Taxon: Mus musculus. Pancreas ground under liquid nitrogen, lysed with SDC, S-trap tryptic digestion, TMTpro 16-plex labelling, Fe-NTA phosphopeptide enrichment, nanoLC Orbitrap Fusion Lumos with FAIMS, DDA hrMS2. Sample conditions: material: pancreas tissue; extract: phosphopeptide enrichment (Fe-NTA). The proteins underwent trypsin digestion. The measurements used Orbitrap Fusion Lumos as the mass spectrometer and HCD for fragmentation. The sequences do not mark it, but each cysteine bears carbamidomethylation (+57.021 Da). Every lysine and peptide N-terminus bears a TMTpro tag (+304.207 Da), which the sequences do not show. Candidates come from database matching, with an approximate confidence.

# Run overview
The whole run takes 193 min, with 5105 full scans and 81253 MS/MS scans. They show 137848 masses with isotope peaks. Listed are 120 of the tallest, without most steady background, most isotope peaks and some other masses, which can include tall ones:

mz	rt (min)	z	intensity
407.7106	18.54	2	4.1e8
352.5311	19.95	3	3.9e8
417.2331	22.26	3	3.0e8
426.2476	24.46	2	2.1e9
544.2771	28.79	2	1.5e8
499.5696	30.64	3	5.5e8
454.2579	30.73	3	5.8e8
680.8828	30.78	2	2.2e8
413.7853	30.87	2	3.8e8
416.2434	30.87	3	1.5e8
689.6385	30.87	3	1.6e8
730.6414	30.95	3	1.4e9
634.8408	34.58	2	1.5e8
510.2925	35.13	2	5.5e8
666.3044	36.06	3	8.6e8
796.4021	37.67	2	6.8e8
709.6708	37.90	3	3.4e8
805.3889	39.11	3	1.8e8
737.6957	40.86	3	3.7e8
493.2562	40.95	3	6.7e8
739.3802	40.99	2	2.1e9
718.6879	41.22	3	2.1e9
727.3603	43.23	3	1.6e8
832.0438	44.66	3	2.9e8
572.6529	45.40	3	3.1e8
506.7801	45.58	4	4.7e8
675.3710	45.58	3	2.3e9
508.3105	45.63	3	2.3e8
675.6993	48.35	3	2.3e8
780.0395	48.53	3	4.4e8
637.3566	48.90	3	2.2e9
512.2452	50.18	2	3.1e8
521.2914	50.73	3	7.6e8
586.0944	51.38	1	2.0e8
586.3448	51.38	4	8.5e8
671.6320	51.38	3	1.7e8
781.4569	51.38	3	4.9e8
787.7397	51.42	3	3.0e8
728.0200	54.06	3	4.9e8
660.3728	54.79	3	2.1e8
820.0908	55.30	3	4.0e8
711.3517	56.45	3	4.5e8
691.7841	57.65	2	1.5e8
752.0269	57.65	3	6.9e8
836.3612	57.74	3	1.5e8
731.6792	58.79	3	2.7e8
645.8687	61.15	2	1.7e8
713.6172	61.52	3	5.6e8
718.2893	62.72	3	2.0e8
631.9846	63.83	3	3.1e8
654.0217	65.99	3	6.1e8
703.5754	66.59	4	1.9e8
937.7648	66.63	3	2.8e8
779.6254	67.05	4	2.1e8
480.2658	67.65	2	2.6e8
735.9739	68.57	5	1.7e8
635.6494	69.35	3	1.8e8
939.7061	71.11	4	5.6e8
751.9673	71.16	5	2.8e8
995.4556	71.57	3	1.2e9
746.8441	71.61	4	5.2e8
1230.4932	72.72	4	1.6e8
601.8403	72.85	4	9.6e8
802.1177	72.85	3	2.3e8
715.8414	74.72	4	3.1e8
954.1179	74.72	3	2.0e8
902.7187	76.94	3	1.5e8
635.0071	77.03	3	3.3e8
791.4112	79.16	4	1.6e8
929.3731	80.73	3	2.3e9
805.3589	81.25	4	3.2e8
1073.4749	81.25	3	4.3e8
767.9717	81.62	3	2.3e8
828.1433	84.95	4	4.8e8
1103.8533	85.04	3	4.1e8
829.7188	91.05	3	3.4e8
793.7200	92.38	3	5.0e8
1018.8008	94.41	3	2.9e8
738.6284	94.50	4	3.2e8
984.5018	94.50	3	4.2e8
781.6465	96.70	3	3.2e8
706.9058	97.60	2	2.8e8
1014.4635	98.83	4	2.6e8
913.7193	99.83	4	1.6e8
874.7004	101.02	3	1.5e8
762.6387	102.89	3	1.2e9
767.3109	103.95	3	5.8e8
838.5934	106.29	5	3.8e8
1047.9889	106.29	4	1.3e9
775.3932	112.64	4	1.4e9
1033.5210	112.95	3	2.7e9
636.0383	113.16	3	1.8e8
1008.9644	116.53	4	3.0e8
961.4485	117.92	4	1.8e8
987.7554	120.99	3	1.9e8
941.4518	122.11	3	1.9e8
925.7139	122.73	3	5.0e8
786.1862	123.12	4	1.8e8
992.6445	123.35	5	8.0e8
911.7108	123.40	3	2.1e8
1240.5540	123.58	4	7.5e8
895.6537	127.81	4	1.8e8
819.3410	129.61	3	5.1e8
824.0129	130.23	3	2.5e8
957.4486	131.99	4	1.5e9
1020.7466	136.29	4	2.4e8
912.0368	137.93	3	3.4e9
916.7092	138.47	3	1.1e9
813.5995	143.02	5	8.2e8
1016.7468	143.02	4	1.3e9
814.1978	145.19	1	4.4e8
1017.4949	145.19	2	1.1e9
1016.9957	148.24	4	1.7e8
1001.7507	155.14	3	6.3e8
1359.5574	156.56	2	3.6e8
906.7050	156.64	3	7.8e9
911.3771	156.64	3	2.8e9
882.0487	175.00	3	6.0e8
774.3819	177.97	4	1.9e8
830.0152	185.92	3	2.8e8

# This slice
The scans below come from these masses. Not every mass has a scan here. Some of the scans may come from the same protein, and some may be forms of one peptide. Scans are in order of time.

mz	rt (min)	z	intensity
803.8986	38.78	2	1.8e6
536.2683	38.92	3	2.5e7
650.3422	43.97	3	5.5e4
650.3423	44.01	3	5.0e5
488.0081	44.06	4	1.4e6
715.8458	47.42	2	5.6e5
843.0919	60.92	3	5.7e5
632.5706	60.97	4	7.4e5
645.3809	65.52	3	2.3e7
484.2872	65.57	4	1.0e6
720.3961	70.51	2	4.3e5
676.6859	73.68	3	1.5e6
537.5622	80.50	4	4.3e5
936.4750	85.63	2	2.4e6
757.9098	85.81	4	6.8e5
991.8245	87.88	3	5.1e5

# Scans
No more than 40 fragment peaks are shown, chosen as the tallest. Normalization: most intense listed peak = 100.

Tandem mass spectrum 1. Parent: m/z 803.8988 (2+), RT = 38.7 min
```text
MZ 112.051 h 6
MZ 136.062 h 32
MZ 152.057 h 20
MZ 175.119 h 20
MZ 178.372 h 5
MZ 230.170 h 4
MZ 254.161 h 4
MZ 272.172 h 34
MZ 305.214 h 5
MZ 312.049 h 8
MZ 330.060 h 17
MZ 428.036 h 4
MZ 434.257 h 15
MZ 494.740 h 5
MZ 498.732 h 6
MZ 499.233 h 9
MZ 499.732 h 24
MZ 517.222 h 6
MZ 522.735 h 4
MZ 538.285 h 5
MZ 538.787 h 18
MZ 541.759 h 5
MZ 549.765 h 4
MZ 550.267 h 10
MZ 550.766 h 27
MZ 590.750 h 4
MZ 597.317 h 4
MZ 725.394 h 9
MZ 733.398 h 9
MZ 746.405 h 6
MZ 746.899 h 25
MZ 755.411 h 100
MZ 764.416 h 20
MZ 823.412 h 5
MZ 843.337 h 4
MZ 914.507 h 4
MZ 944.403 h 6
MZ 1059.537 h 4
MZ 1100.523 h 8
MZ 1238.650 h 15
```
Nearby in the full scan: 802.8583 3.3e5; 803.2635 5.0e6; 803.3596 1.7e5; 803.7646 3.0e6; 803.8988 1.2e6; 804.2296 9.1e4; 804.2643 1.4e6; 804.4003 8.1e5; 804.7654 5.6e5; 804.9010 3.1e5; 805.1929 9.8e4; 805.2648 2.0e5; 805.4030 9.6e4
Peptide candidates: {"EPRPETPGS(ph)PR": "favoured, 75%", "EPRPET(ph)PGSPR": "outside chance, 15%"}
Localization is not certain.
Identified fragments, assuming the first:
175.119  y1
272.172  y2
434.257  b1
254.161  y2-H2O
538.285  y10-H3PO4++
305.214  tag ion

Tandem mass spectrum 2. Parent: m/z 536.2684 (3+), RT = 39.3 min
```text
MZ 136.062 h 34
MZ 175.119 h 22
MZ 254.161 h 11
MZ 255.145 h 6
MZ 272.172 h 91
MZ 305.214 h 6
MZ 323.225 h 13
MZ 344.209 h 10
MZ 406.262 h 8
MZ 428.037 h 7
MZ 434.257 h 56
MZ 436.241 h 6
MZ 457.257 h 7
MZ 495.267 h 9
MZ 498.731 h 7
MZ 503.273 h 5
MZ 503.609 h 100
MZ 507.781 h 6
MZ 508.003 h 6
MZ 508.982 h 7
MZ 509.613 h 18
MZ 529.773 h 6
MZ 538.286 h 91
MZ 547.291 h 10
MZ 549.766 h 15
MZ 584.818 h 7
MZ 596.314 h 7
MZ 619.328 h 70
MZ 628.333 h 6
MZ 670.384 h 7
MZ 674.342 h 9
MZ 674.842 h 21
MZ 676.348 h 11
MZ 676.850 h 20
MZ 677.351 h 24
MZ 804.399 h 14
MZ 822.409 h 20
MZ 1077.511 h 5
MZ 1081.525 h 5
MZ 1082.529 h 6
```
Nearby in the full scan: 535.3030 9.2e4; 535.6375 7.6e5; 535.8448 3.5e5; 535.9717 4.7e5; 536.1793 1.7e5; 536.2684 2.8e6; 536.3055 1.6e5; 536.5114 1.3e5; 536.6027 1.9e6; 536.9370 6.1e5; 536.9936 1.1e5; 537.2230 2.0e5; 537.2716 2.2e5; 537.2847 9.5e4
Peptide candidates: {"EPRPETPGS(ph)PR": "secure, 99%"}
Identified fragments:
175.119  y1
272.172  y2
434.257  b1
344.209  b3++
457.257  b5++
507.781  b6++
584.818  b8++
254.161  y2-H2O
255.145  y2-NH3
495.267  y5-H3PO4
596.314  y6-H3PO4
822.409  y8-H3PO4
538.286  y10-H3PO4++
670.384  b3-NH3
619.328  b9-H3PO4++
406.262  a1
503.609  precursor-H3PO4+++
305.214  tag ion

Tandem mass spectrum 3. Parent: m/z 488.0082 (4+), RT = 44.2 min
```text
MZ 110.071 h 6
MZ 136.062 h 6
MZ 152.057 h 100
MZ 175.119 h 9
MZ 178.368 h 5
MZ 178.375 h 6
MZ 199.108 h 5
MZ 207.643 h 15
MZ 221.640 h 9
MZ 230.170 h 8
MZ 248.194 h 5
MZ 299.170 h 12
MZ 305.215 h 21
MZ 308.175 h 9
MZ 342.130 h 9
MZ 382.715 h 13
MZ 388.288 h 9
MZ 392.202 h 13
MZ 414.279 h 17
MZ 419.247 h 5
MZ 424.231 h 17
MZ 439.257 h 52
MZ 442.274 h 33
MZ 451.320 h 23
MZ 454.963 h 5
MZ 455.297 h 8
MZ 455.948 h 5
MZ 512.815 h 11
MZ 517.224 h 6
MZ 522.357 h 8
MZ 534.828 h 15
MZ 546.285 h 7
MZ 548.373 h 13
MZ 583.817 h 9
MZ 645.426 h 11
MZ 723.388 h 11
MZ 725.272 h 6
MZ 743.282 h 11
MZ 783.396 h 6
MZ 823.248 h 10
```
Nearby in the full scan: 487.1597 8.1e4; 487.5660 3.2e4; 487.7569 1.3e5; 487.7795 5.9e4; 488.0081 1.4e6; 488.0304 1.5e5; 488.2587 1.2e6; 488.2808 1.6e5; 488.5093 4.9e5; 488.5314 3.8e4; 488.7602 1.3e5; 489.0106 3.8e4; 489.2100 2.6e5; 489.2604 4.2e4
Peptide candidates: {"HPEDPRTS(ph)PPK": "probable, 85%", "HPEDPRT(ph)SPPK": "outside chance, 10%"}
Localization is not certain.
Identified fragments, assuming the first:
451.320  y1
548.373  y2
645.426  y3
583.817  y7++
442.274  b1
221.640  b1++
783.396  b4
392.202  b4++
534.828  y7-H3PO4++
414.279  a1
342.130  int. PED
110.071  immonium H
305.215  tag ion

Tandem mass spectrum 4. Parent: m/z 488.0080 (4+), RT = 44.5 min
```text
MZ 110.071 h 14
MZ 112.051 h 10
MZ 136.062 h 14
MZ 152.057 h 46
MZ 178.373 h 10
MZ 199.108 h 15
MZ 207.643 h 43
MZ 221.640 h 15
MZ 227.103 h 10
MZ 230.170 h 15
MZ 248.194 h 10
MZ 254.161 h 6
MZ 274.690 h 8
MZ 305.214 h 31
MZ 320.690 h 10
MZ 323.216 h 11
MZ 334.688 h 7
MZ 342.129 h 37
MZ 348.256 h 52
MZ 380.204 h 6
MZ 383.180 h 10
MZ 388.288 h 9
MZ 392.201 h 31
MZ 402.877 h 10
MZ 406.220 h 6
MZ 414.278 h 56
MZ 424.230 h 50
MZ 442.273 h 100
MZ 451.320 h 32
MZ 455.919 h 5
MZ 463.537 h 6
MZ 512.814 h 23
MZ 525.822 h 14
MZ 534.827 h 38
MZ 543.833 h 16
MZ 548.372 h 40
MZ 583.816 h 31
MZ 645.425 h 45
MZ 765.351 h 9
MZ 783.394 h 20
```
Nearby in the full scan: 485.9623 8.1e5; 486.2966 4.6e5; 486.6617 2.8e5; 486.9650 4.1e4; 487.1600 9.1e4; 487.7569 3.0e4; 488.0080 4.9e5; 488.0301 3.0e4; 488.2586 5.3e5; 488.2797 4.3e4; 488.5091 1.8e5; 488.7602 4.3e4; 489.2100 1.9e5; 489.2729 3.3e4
Same precursor as scan 3 and at about the same time. Shared peaks include that scan's b1, b1++, b4, b4++, y1, y2, y3 and y7++.
Peptide candidates: {"HPEDPRTS(ph)PPK": "probable, 90%", "HPEDPRT(ph)SPPK": "outside chance, 10%"}
Localization is not certain.
Identified fragments, assuming the first:
451.320  y1
548.372  y2
274.690  y2++
645.425  y3
323.216  y3++
583.816  y7++
442.273  b1
221.640  b1++
334.688  b3++
783.394  b4
392.201  b4++
534.827  y7-H3PO4++
414.278  a1
199.108  int. PE-CO
227.103  int. PE
254.161  int. PR
342.129  int. PED
110.071  immonium H
305.214  tag ion

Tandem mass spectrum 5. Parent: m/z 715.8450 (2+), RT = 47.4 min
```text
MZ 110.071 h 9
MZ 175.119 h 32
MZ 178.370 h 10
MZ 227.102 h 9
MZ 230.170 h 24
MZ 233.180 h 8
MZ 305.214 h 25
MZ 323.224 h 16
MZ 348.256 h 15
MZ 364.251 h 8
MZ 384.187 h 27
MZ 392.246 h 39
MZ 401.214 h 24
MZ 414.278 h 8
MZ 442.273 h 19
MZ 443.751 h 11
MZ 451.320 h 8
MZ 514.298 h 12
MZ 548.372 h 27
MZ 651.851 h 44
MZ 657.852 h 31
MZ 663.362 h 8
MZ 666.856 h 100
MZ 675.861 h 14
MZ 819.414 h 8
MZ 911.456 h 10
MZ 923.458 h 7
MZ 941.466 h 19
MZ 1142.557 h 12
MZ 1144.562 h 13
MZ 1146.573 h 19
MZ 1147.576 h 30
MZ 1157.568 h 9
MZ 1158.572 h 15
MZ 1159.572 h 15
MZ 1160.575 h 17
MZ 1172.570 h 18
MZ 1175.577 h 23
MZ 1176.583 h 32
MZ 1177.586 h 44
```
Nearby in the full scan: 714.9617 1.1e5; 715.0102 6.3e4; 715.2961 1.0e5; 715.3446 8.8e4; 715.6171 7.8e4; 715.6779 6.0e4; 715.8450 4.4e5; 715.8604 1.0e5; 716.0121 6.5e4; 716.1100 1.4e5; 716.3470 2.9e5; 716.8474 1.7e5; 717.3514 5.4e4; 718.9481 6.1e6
Peptide candidates: {"SPSSS(ph)SLPER": "uncertain, 50%", "SPSSSS(ph)LPER": "uncertain, 45%"}
Localization is not certain.
Identified fragments, assuming the first:
175.119  y1
401.214  y3
514.298  y4
392.246  b1
663.362  b4
384.187  y3-NH3
941.466  y9-H3PO4
819.414  b6-H3PO4
364.251  a1
666.856  precursor-H3PO4++
305.214  tag ion

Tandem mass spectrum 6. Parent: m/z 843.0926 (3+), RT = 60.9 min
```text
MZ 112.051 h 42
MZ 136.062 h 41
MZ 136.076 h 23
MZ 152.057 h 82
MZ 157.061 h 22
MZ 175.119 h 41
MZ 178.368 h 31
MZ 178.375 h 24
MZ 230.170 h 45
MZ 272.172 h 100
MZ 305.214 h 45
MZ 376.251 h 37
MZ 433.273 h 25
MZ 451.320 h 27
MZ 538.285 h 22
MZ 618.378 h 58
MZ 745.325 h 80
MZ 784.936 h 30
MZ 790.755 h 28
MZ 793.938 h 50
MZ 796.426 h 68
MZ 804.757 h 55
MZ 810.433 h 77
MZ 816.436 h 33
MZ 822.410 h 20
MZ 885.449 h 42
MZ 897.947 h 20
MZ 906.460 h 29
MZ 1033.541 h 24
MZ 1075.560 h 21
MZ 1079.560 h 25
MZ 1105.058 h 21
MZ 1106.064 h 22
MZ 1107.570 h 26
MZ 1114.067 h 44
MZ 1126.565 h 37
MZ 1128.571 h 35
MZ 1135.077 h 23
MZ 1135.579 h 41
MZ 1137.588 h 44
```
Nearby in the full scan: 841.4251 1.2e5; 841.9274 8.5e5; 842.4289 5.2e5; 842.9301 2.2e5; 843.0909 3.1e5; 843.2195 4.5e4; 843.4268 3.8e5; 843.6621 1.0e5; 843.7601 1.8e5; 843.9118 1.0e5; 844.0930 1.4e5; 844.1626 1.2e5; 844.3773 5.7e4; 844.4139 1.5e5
Peptide candidates: {"ALEPEQPREPRPETPGS(ph)PR": "probable, 85%"}
Identified fragments:
175.119  y1
272.172  y2
376.251  b1
618.378  b3
822.410  y8-H3PO4
1075.560  y10-H3PO4
538.285  y10-H3PO4++
906.460  y16-H3PO4++
1079.560  b17-H3PO4++
810.433  precursor-H3PO4+++
305.214  tag ion

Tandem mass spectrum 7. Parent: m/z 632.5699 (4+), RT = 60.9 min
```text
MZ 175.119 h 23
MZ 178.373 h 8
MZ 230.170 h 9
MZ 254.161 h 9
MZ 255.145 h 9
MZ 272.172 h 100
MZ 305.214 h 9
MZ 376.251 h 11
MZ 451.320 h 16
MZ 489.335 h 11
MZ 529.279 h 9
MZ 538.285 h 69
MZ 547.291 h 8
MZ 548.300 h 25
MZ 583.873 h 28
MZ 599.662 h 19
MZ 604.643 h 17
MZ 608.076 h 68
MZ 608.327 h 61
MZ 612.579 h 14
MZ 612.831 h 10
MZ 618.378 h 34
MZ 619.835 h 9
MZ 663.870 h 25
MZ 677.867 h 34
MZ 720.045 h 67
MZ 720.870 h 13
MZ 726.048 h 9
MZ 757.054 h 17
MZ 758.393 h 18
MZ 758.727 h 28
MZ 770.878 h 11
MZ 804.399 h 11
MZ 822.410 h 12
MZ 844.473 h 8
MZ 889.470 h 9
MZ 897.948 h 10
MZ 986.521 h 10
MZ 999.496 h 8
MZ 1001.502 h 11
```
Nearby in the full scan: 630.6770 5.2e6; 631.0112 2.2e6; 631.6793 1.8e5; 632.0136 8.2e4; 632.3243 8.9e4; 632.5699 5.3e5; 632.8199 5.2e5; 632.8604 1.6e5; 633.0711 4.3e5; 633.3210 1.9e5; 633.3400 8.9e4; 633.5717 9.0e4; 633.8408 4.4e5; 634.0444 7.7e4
Same neutral mass as scan 6, in a different charge state and at about the same time. Shared peaks include that scan's b1, b3, y1 and y2.
Peptide candidates: {"ALEPEQPREPRPETPGS(ph)PR": "favoured, 80%", "ALEPEQPREPRPET(ph)PGSPR": "outside chance, 5%"}
Localization is not certain.
Identified fragments, assuming the first:
175.119  y1
272.172  y2
376.251  b1
489.335  b2
618.378  b3
844.473  b5
677.867  b9++
254.161  y2-H2O
255.145  y2-NH3
822.410  y8-H3PO4
538.285  y10-H3PO4++
608.076  precursor-H3PO4++++
305.214  tag ion
608.327  precursor-H3PO4++++ iso1

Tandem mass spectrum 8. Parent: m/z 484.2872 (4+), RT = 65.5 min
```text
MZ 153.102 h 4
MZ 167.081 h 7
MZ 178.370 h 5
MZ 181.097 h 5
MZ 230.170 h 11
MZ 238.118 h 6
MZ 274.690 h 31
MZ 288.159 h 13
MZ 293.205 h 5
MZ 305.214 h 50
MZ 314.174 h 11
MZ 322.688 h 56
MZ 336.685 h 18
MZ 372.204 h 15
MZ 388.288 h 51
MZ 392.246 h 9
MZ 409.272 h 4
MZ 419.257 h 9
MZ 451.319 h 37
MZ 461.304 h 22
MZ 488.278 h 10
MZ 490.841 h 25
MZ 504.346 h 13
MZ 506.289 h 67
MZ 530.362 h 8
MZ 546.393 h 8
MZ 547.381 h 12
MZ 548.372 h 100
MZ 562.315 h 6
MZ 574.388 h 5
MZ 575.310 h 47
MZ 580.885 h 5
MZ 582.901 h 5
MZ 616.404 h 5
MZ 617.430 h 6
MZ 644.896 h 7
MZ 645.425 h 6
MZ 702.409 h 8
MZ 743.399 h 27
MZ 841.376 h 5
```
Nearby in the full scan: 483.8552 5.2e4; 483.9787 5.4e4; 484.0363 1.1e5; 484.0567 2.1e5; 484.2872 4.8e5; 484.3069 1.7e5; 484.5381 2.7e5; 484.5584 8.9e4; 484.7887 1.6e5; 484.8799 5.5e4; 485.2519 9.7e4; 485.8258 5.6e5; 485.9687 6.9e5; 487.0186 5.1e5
Peptide candidates: {"SNS(ph)PALKPK": "secure, 99%"}
Identified fragments:
451.319  y1
548.372  y2
274.690  y2++
490.841  y3++
547.381  y4++
582.901  y5++
392.246  b1
506.289  b2
841.376  b5
530.362  y2-H2O
574.388  y5-NH3++
488.278  b2-H2O
575.310  b3-H3PO4
743.399  b5-H3PO4
644.896  b7-H3PO4++
546.393  int. LK
617.430  int. ALK
305.214  tag ion

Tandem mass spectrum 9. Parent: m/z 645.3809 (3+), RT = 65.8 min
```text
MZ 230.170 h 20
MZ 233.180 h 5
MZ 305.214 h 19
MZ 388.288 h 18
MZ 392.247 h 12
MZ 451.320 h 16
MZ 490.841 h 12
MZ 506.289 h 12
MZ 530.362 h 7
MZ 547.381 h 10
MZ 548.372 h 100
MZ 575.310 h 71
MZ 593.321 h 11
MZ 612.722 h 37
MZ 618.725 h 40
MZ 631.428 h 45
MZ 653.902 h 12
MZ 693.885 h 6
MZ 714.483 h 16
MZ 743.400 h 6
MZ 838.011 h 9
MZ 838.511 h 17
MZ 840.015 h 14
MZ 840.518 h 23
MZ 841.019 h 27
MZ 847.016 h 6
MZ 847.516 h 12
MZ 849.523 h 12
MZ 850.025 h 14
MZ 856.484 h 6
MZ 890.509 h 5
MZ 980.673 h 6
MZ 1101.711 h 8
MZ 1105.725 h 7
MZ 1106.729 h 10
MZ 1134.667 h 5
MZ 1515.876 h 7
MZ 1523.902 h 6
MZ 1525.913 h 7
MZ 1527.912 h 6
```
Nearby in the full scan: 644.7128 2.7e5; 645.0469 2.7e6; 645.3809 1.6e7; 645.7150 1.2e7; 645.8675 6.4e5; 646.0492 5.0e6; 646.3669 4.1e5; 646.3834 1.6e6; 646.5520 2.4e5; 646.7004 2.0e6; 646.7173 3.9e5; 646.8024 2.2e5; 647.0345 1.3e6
The same neutral mass as scan 8, at another charge and at about the same time. Recurring here: that scan's b1, b2, y1, y2, y3++ and y4++.
Peptide candidates: {"SNS(ph)PALKPK": "secure, 99%"}
Identified fragments:
451.320  y1
548.372  y2
980.673  y3
490.841  y3++
547.381  y4++
631.428  y6++
392.247  b1
506.289  b2
693.885  b7++
530.362  y2-H2O
575.310  b3-H3PO4
743.400  b5-H3PO4
856.484  b6-H3PO4
612.722  precursor-H3PO4+++
714.483  int. PALK
305.214  tag ion

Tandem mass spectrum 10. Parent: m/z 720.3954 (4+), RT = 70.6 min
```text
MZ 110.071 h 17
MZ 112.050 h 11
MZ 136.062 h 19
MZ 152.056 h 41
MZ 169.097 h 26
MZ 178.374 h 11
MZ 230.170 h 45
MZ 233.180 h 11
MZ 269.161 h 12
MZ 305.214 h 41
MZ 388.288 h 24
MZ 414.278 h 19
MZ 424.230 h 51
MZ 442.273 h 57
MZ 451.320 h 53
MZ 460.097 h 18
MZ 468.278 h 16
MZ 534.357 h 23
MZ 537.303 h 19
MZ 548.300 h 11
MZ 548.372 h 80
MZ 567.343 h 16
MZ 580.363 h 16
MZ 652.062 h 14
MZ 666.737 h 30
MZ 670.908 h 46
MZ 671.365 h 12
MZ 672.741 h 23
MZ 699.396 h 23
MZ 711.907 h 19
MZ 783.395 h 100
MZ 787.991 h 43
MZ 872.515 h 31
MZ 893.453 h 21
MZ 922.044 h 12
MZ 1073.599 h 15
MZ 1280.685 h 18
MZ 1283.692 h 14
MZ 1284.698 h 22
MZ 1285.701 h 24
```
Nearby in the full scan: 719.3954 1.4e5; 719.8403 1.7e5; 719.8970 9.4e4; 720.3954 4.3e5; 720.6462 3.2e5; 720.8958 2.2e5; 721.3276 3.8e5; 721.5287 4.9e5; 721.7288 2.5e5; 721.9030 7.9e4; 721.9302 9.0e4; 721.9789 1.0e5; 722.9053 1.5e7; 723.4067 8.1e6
Against scan 3, this peptide measures about 929.55 Da heavier. Recurring here: scan 3's b1, b4 and y1.
Peptide candidates: {"HPEDPRTS(ph)PPKSPAELK": "favoured, 80%"}
Identified fragments:
451.320  y1
787.991  y9++
699.396  y13+++
442.273  b1
783.395  b4
414.278  a1
110.071  immonium H
305.214  tag ion

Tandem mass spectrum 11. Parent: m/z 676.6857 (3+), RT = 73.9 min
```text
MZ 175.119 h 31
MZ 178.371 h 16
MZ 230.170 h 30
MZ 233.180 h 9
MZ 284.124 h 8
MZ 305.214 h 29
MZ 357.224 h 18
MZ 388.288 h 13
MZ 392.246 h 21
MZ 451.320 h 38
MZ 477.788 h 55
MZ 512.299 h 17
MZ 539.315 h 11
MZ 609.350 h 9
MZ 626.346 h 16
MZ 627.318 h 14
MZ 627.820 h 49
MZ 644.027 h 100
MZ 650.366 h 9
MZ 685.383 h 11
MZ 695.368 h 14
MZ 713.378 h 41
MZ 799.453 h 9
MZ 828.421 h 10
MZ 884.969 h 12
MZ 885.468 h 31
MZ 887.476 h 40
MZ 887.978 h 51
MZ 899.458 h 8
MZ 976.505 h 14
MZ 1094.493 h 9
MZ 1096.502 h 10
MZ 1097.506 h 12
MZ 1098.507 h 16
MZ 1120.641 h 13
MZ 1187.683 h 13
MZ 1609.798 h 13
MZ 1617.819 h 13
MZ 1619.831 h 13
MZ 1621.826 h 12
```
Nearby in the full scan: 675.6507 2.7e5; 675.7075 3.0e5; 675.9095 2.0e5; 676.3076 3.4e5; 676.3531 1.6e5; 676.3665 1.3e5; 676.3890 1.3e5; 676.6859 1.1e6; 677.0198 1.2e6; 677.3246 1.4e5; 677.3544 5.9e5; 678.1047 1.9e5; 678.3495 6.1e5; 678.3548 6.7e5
Peptide candidates: {"SFSSPPS(ph)PSYKR": "secure, 98%"}
Identified fragments:
175.119  y1
477.788  y5++
392.246  b1
539.315  b2
626.346  b3
713.378  b4
512.299  y6-H3PO4++
1120.641  y7-H3PO4
609.350  y8-H3PO4++
695.368  b4-H2O
976.505  b7-H3PO4
685.383  a4
644.027  precursor-H3PO4+++
305.214  tag ion

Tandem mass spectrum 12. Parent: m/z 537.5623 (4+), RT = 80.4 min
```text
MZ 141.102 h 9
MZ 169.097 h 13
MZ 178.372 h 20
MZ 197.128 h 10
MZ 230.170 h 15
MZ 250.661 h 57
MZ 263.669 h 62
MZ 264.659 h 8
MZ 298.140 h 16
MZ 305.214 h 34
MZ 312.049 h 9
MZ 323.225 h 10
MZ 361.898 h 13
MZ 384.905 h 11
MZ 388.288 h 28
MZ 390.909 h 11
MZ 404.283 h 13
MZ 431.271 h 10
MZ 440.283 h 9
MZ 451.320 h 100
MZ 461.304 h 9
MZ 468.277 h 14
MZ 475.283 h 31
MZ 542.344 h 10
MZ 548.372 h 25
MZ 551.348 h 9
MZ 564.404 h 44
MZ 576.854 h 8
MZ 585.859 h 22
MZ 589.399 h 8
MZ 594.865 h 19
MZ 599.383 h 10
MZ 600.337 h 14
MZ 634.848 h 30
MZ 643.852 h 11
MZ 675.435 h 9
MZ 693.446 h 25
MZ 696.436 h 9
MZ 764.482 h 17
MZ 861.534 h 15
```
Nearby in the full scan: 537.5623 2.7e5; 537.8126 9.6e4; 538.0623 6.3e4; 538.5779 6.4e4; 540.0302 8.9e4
Peptide candidates: {"TS(ph)PPKSPAELK": "favoured, 80%", "T(ph)SPPKSPAELK": "outside chance, 15%"}
Localization is not certain.
Identified fragments, assuming the first:
451.320  y1
564.404  y2
693.446  y3
764.482  y4
861.534  y5
431.271  y5++
600.337  b5++
643.852  b6++
675.435  y3-H2O
475.283  b2-H3PO4
551.348  b5-H3PO4++
594.865  b6-H3PO4++
634.848  b6-H2O++
141.102  int. PA-CO
169.097  int. PA
298.140  int. PAE
305.214  tag ion

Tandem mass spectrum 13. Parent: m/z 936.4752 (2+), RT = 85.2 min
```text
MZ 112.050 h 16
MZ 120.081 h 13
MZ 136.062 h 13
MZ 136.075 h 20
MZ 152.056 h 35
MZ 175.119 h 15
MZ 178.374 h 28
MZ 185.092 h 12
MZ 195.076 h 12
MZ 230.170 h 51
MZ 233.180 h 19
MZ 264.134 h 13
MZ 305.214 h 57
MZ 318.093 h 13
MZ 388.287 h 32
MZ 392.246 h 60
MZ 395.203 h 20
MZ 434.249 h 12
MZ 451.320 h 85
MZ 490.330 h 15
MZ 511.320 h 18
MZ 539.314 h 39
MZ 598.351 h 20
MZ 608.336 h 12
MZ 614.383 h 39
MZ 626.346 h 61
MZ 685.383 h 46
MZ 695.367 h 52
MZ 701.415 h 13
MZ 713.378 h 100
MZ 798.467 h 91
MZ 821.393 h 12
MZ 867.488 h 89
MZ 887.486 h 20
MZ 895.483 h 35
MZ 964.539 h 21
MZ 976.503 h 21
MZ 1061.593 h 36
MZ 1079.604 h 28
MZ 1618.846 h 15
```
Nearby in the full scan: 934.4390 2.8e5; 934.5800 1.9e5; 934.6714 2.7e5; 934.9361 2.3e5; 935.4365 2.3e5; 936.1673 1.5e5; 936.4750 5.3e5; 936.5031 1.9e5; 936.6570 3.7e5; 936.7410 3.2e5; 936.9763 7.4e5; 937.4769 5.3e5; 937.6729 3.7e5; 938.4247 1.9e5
Against scan 11, the neutral mass is about 156.10 Da lighter. Recurring here: scan 11's b1, b2, b3 and b4.
Peptide candidates: {"SFSSPPS(ph)PSYK": "secure, 99%"}
Identified fragments:
451.320  y1
614.383  y2
701.415  y3
798.467  y4
392.246  b1
539.314  b2
626.346  b3
713.378  b4
867.488  y5-H3PO4
434.249  y5-H3PO4++
964.539  y6-H3PO4
1061.593  y7-H3PO4
608.336  b3-H2O
695.367  b4-H2O
976.503  b7-H3PO4
511.320  a2
598.351  a3
685.383  a4
887.486  precursor-H3PO4++
185.092  int. SP
120.081  immonium F
136.075  immonium Y
305.214  tag ion

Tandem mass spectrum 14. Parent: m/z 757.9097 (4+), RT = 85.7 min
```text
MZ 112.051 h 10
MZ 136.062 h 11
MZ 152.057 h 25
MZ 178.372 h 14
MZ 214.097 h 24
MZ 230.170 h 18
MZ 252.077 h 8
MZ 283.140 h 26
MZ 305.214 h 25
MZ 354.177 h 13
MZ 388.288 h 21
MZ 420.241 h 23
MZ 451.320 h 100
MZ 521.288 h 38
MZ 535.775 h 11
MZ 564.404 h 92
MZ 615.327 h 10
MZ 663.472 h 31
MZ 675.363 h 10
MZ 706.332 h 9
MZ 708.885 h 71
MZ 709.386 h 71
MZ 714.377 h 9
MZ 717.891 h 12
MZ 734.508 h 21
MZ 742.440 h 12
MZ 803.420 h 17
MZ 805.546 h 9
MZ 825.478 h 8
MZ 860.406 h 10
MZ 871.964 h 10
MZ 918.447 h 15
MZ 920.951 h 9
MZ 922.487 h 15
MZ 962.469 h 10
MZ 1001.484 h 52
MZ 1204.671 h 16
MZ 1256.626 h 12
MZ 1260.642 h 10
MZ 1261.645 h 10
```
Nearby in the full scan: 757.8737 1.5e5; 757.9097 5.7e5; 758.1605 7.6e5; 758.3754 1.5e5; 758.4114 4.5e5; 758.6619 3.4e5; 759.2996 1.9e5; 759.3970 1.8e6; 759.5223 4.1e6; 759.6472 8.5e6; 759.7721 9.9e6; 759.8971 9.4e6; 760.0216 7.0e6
Peptide candidates: {"DTPGQDT(ph)PPKDTPGQAAVLK": "probable, 95%"}
Identified fragments:
451.320  y1
564.404  y2
663.472  y3
734.508  y4
805.546  y5
420.241  b1
521.288  b2
675.363  b4
803.420  b5
918.447  b6
920.951  b11++
1001.484  b7-H3PO4
871.964  b11-H3PO4++
922.487  b12-H3PO4++
962.469  b12-H2O++
283.140  int. PGQ
354.177  int. PGQA
742.440  int. PPKD
305.214  tag ion

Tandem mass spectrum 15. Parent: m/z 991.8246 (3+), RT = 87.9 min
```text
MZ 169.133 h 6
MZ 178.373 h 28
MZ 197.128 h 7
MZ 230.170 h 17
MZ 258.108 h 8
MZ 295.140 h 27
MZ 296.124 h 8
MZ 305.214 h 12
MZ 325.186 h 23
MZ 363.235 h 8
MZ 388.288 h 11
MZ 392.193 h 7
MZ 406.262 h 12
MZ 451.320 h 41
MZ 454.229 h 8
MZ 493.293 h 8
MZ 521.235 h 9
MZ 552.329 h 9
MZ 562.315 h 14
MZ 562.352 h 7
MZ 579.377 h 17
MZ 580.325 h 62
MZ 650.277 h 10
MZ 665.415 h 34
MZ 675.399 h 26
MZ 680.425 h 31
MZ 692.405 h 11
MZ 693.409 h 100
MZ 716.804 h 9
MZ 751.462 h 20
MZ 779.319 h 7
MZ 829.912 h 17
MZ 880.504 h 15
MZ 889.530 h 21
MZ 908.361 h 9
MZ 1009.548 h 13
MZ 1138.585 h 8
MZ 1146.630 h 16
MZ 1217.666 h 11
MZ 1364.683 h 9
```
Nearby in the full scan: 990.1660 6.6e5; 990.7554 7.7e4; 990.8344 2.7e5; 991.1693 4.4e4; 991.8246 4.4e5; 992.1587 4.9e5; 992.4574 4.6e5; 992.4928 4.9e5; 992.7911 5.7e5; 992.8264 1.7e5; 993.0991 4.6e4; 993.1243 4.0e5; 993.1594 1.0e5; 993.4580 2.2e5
Peptide candidates: {"TSSIPVQEAPGAS(ph)PEEEEATQK": "secure, 99%"}
Identified fragments:
451.320  y1
579.377  y2
680.425  y3
751.462  y4
880.504  y5
1009.548  y6
1138.585  y7
1364.683  y9
406.262  b1
493.293  b2
580.325  b3
693.409  b4
889.530  b6
1146.630  b8
1217.666  b9
562.352  y2-NH3
829.912  y13-H3PO4++
562.315  b3-H2O
675.399  b4-H2O
552.329  a3
665.415  a4
169.133  int. PV-CO
197.128  int. PV
258.108  int. QE
325.186  int. PVQ
454.229  int. PVQE
305.214  tag ion

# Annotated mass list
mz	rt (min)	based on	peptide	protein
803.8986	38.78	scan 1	EPRPETPGS(ph)PR (site uncertain)	Uncharacterized protein C6orf132 homolog (Q91Z58)
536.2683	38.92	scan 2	EPRPETPGS(ph)PR	Uncharacterized protein C6orf132 homolog (Q91Z58)
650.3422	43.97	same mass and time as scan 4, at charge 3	HPEDPRTS(ph)PPK (site uncertain)	Uncharacterized protein C6orf132 homolog (Q91Z58)
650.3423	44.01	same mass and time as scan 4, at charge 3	HPEDPRTS(ph)PPK (site uncertain)	Uncharacterized protein C6orf132 homolog (Q91Z58)
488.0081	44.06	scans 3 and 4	HPEDPRTS(ph)PPK (site uncertain)	Uncharacterized protein C6orf132 homolog (Q91Z58)
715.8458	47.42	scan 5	SPSSS(ph)SLPER (site uncertain)	Uncharacterized protein C6orf132 homolog (Q91Z58)
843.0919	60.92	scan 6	ALEPEQPREPRPETPGS(ph)PR	Uncharacterized protein C6orf132 homolog (Q91Z58)
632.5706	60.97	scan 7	ALEPEQPREPRPETPGS(ph)PR (site uncertain)	Uncharacterized protein C6orf132 homolog (Q91Z58)
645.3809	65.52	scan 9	SNS(ph)PALKPK	Uncharacterized protein C6orf132 homolog (Q91Z58)
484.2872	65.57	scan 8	SNS(ph)PALKPK	Uncharacterized protein C6orf132 homolog (Q91Z58)
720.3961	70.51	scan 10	HPEDPRTS(ph)PPKSPAELK (uncertain)	Uncharacterized protein C6orf132 homolog (Q91Z58), if the peptide is right
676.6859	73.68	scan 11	SFSSPPS(ph)PSYKR	Uncharacterized protein C6orf132 homolog (Q91Z58)
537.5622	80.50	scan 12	TS(ph)PPKSPAELK (site uncertain)	Uncharacterized protein C6orf132 homolog (Q91Z58)
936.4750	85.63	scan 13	SFSSPPS(ph)PSYK	Uncharacterized protein C6orf132 homolog (Q91Z58)
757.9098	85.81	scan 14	DTPGQDT(ph)PPKDTPGQAAVLK	Uncharacterized protein C6orf132 homolog (Q91Z58)
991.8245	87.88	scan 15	TSSIPVQEAPGAS(ph)PEEEEATQK	Uncharacterized protein C6orf132 homolog (Q91Z58)

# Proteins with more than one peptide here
- Scans 1, 2, 3, 4, 5, 6, 7, 8, 9, 11, 12, 13, 14 and 15: 10 peptides of Uncharacterized protein C6orf132 homolog (Q91Z58). These scans cover residues 263-279, 307-328, 352-370, 431-439, 525-534, 699-718 and 978-989 of its 1206 residues. Scan 10 may belong here too.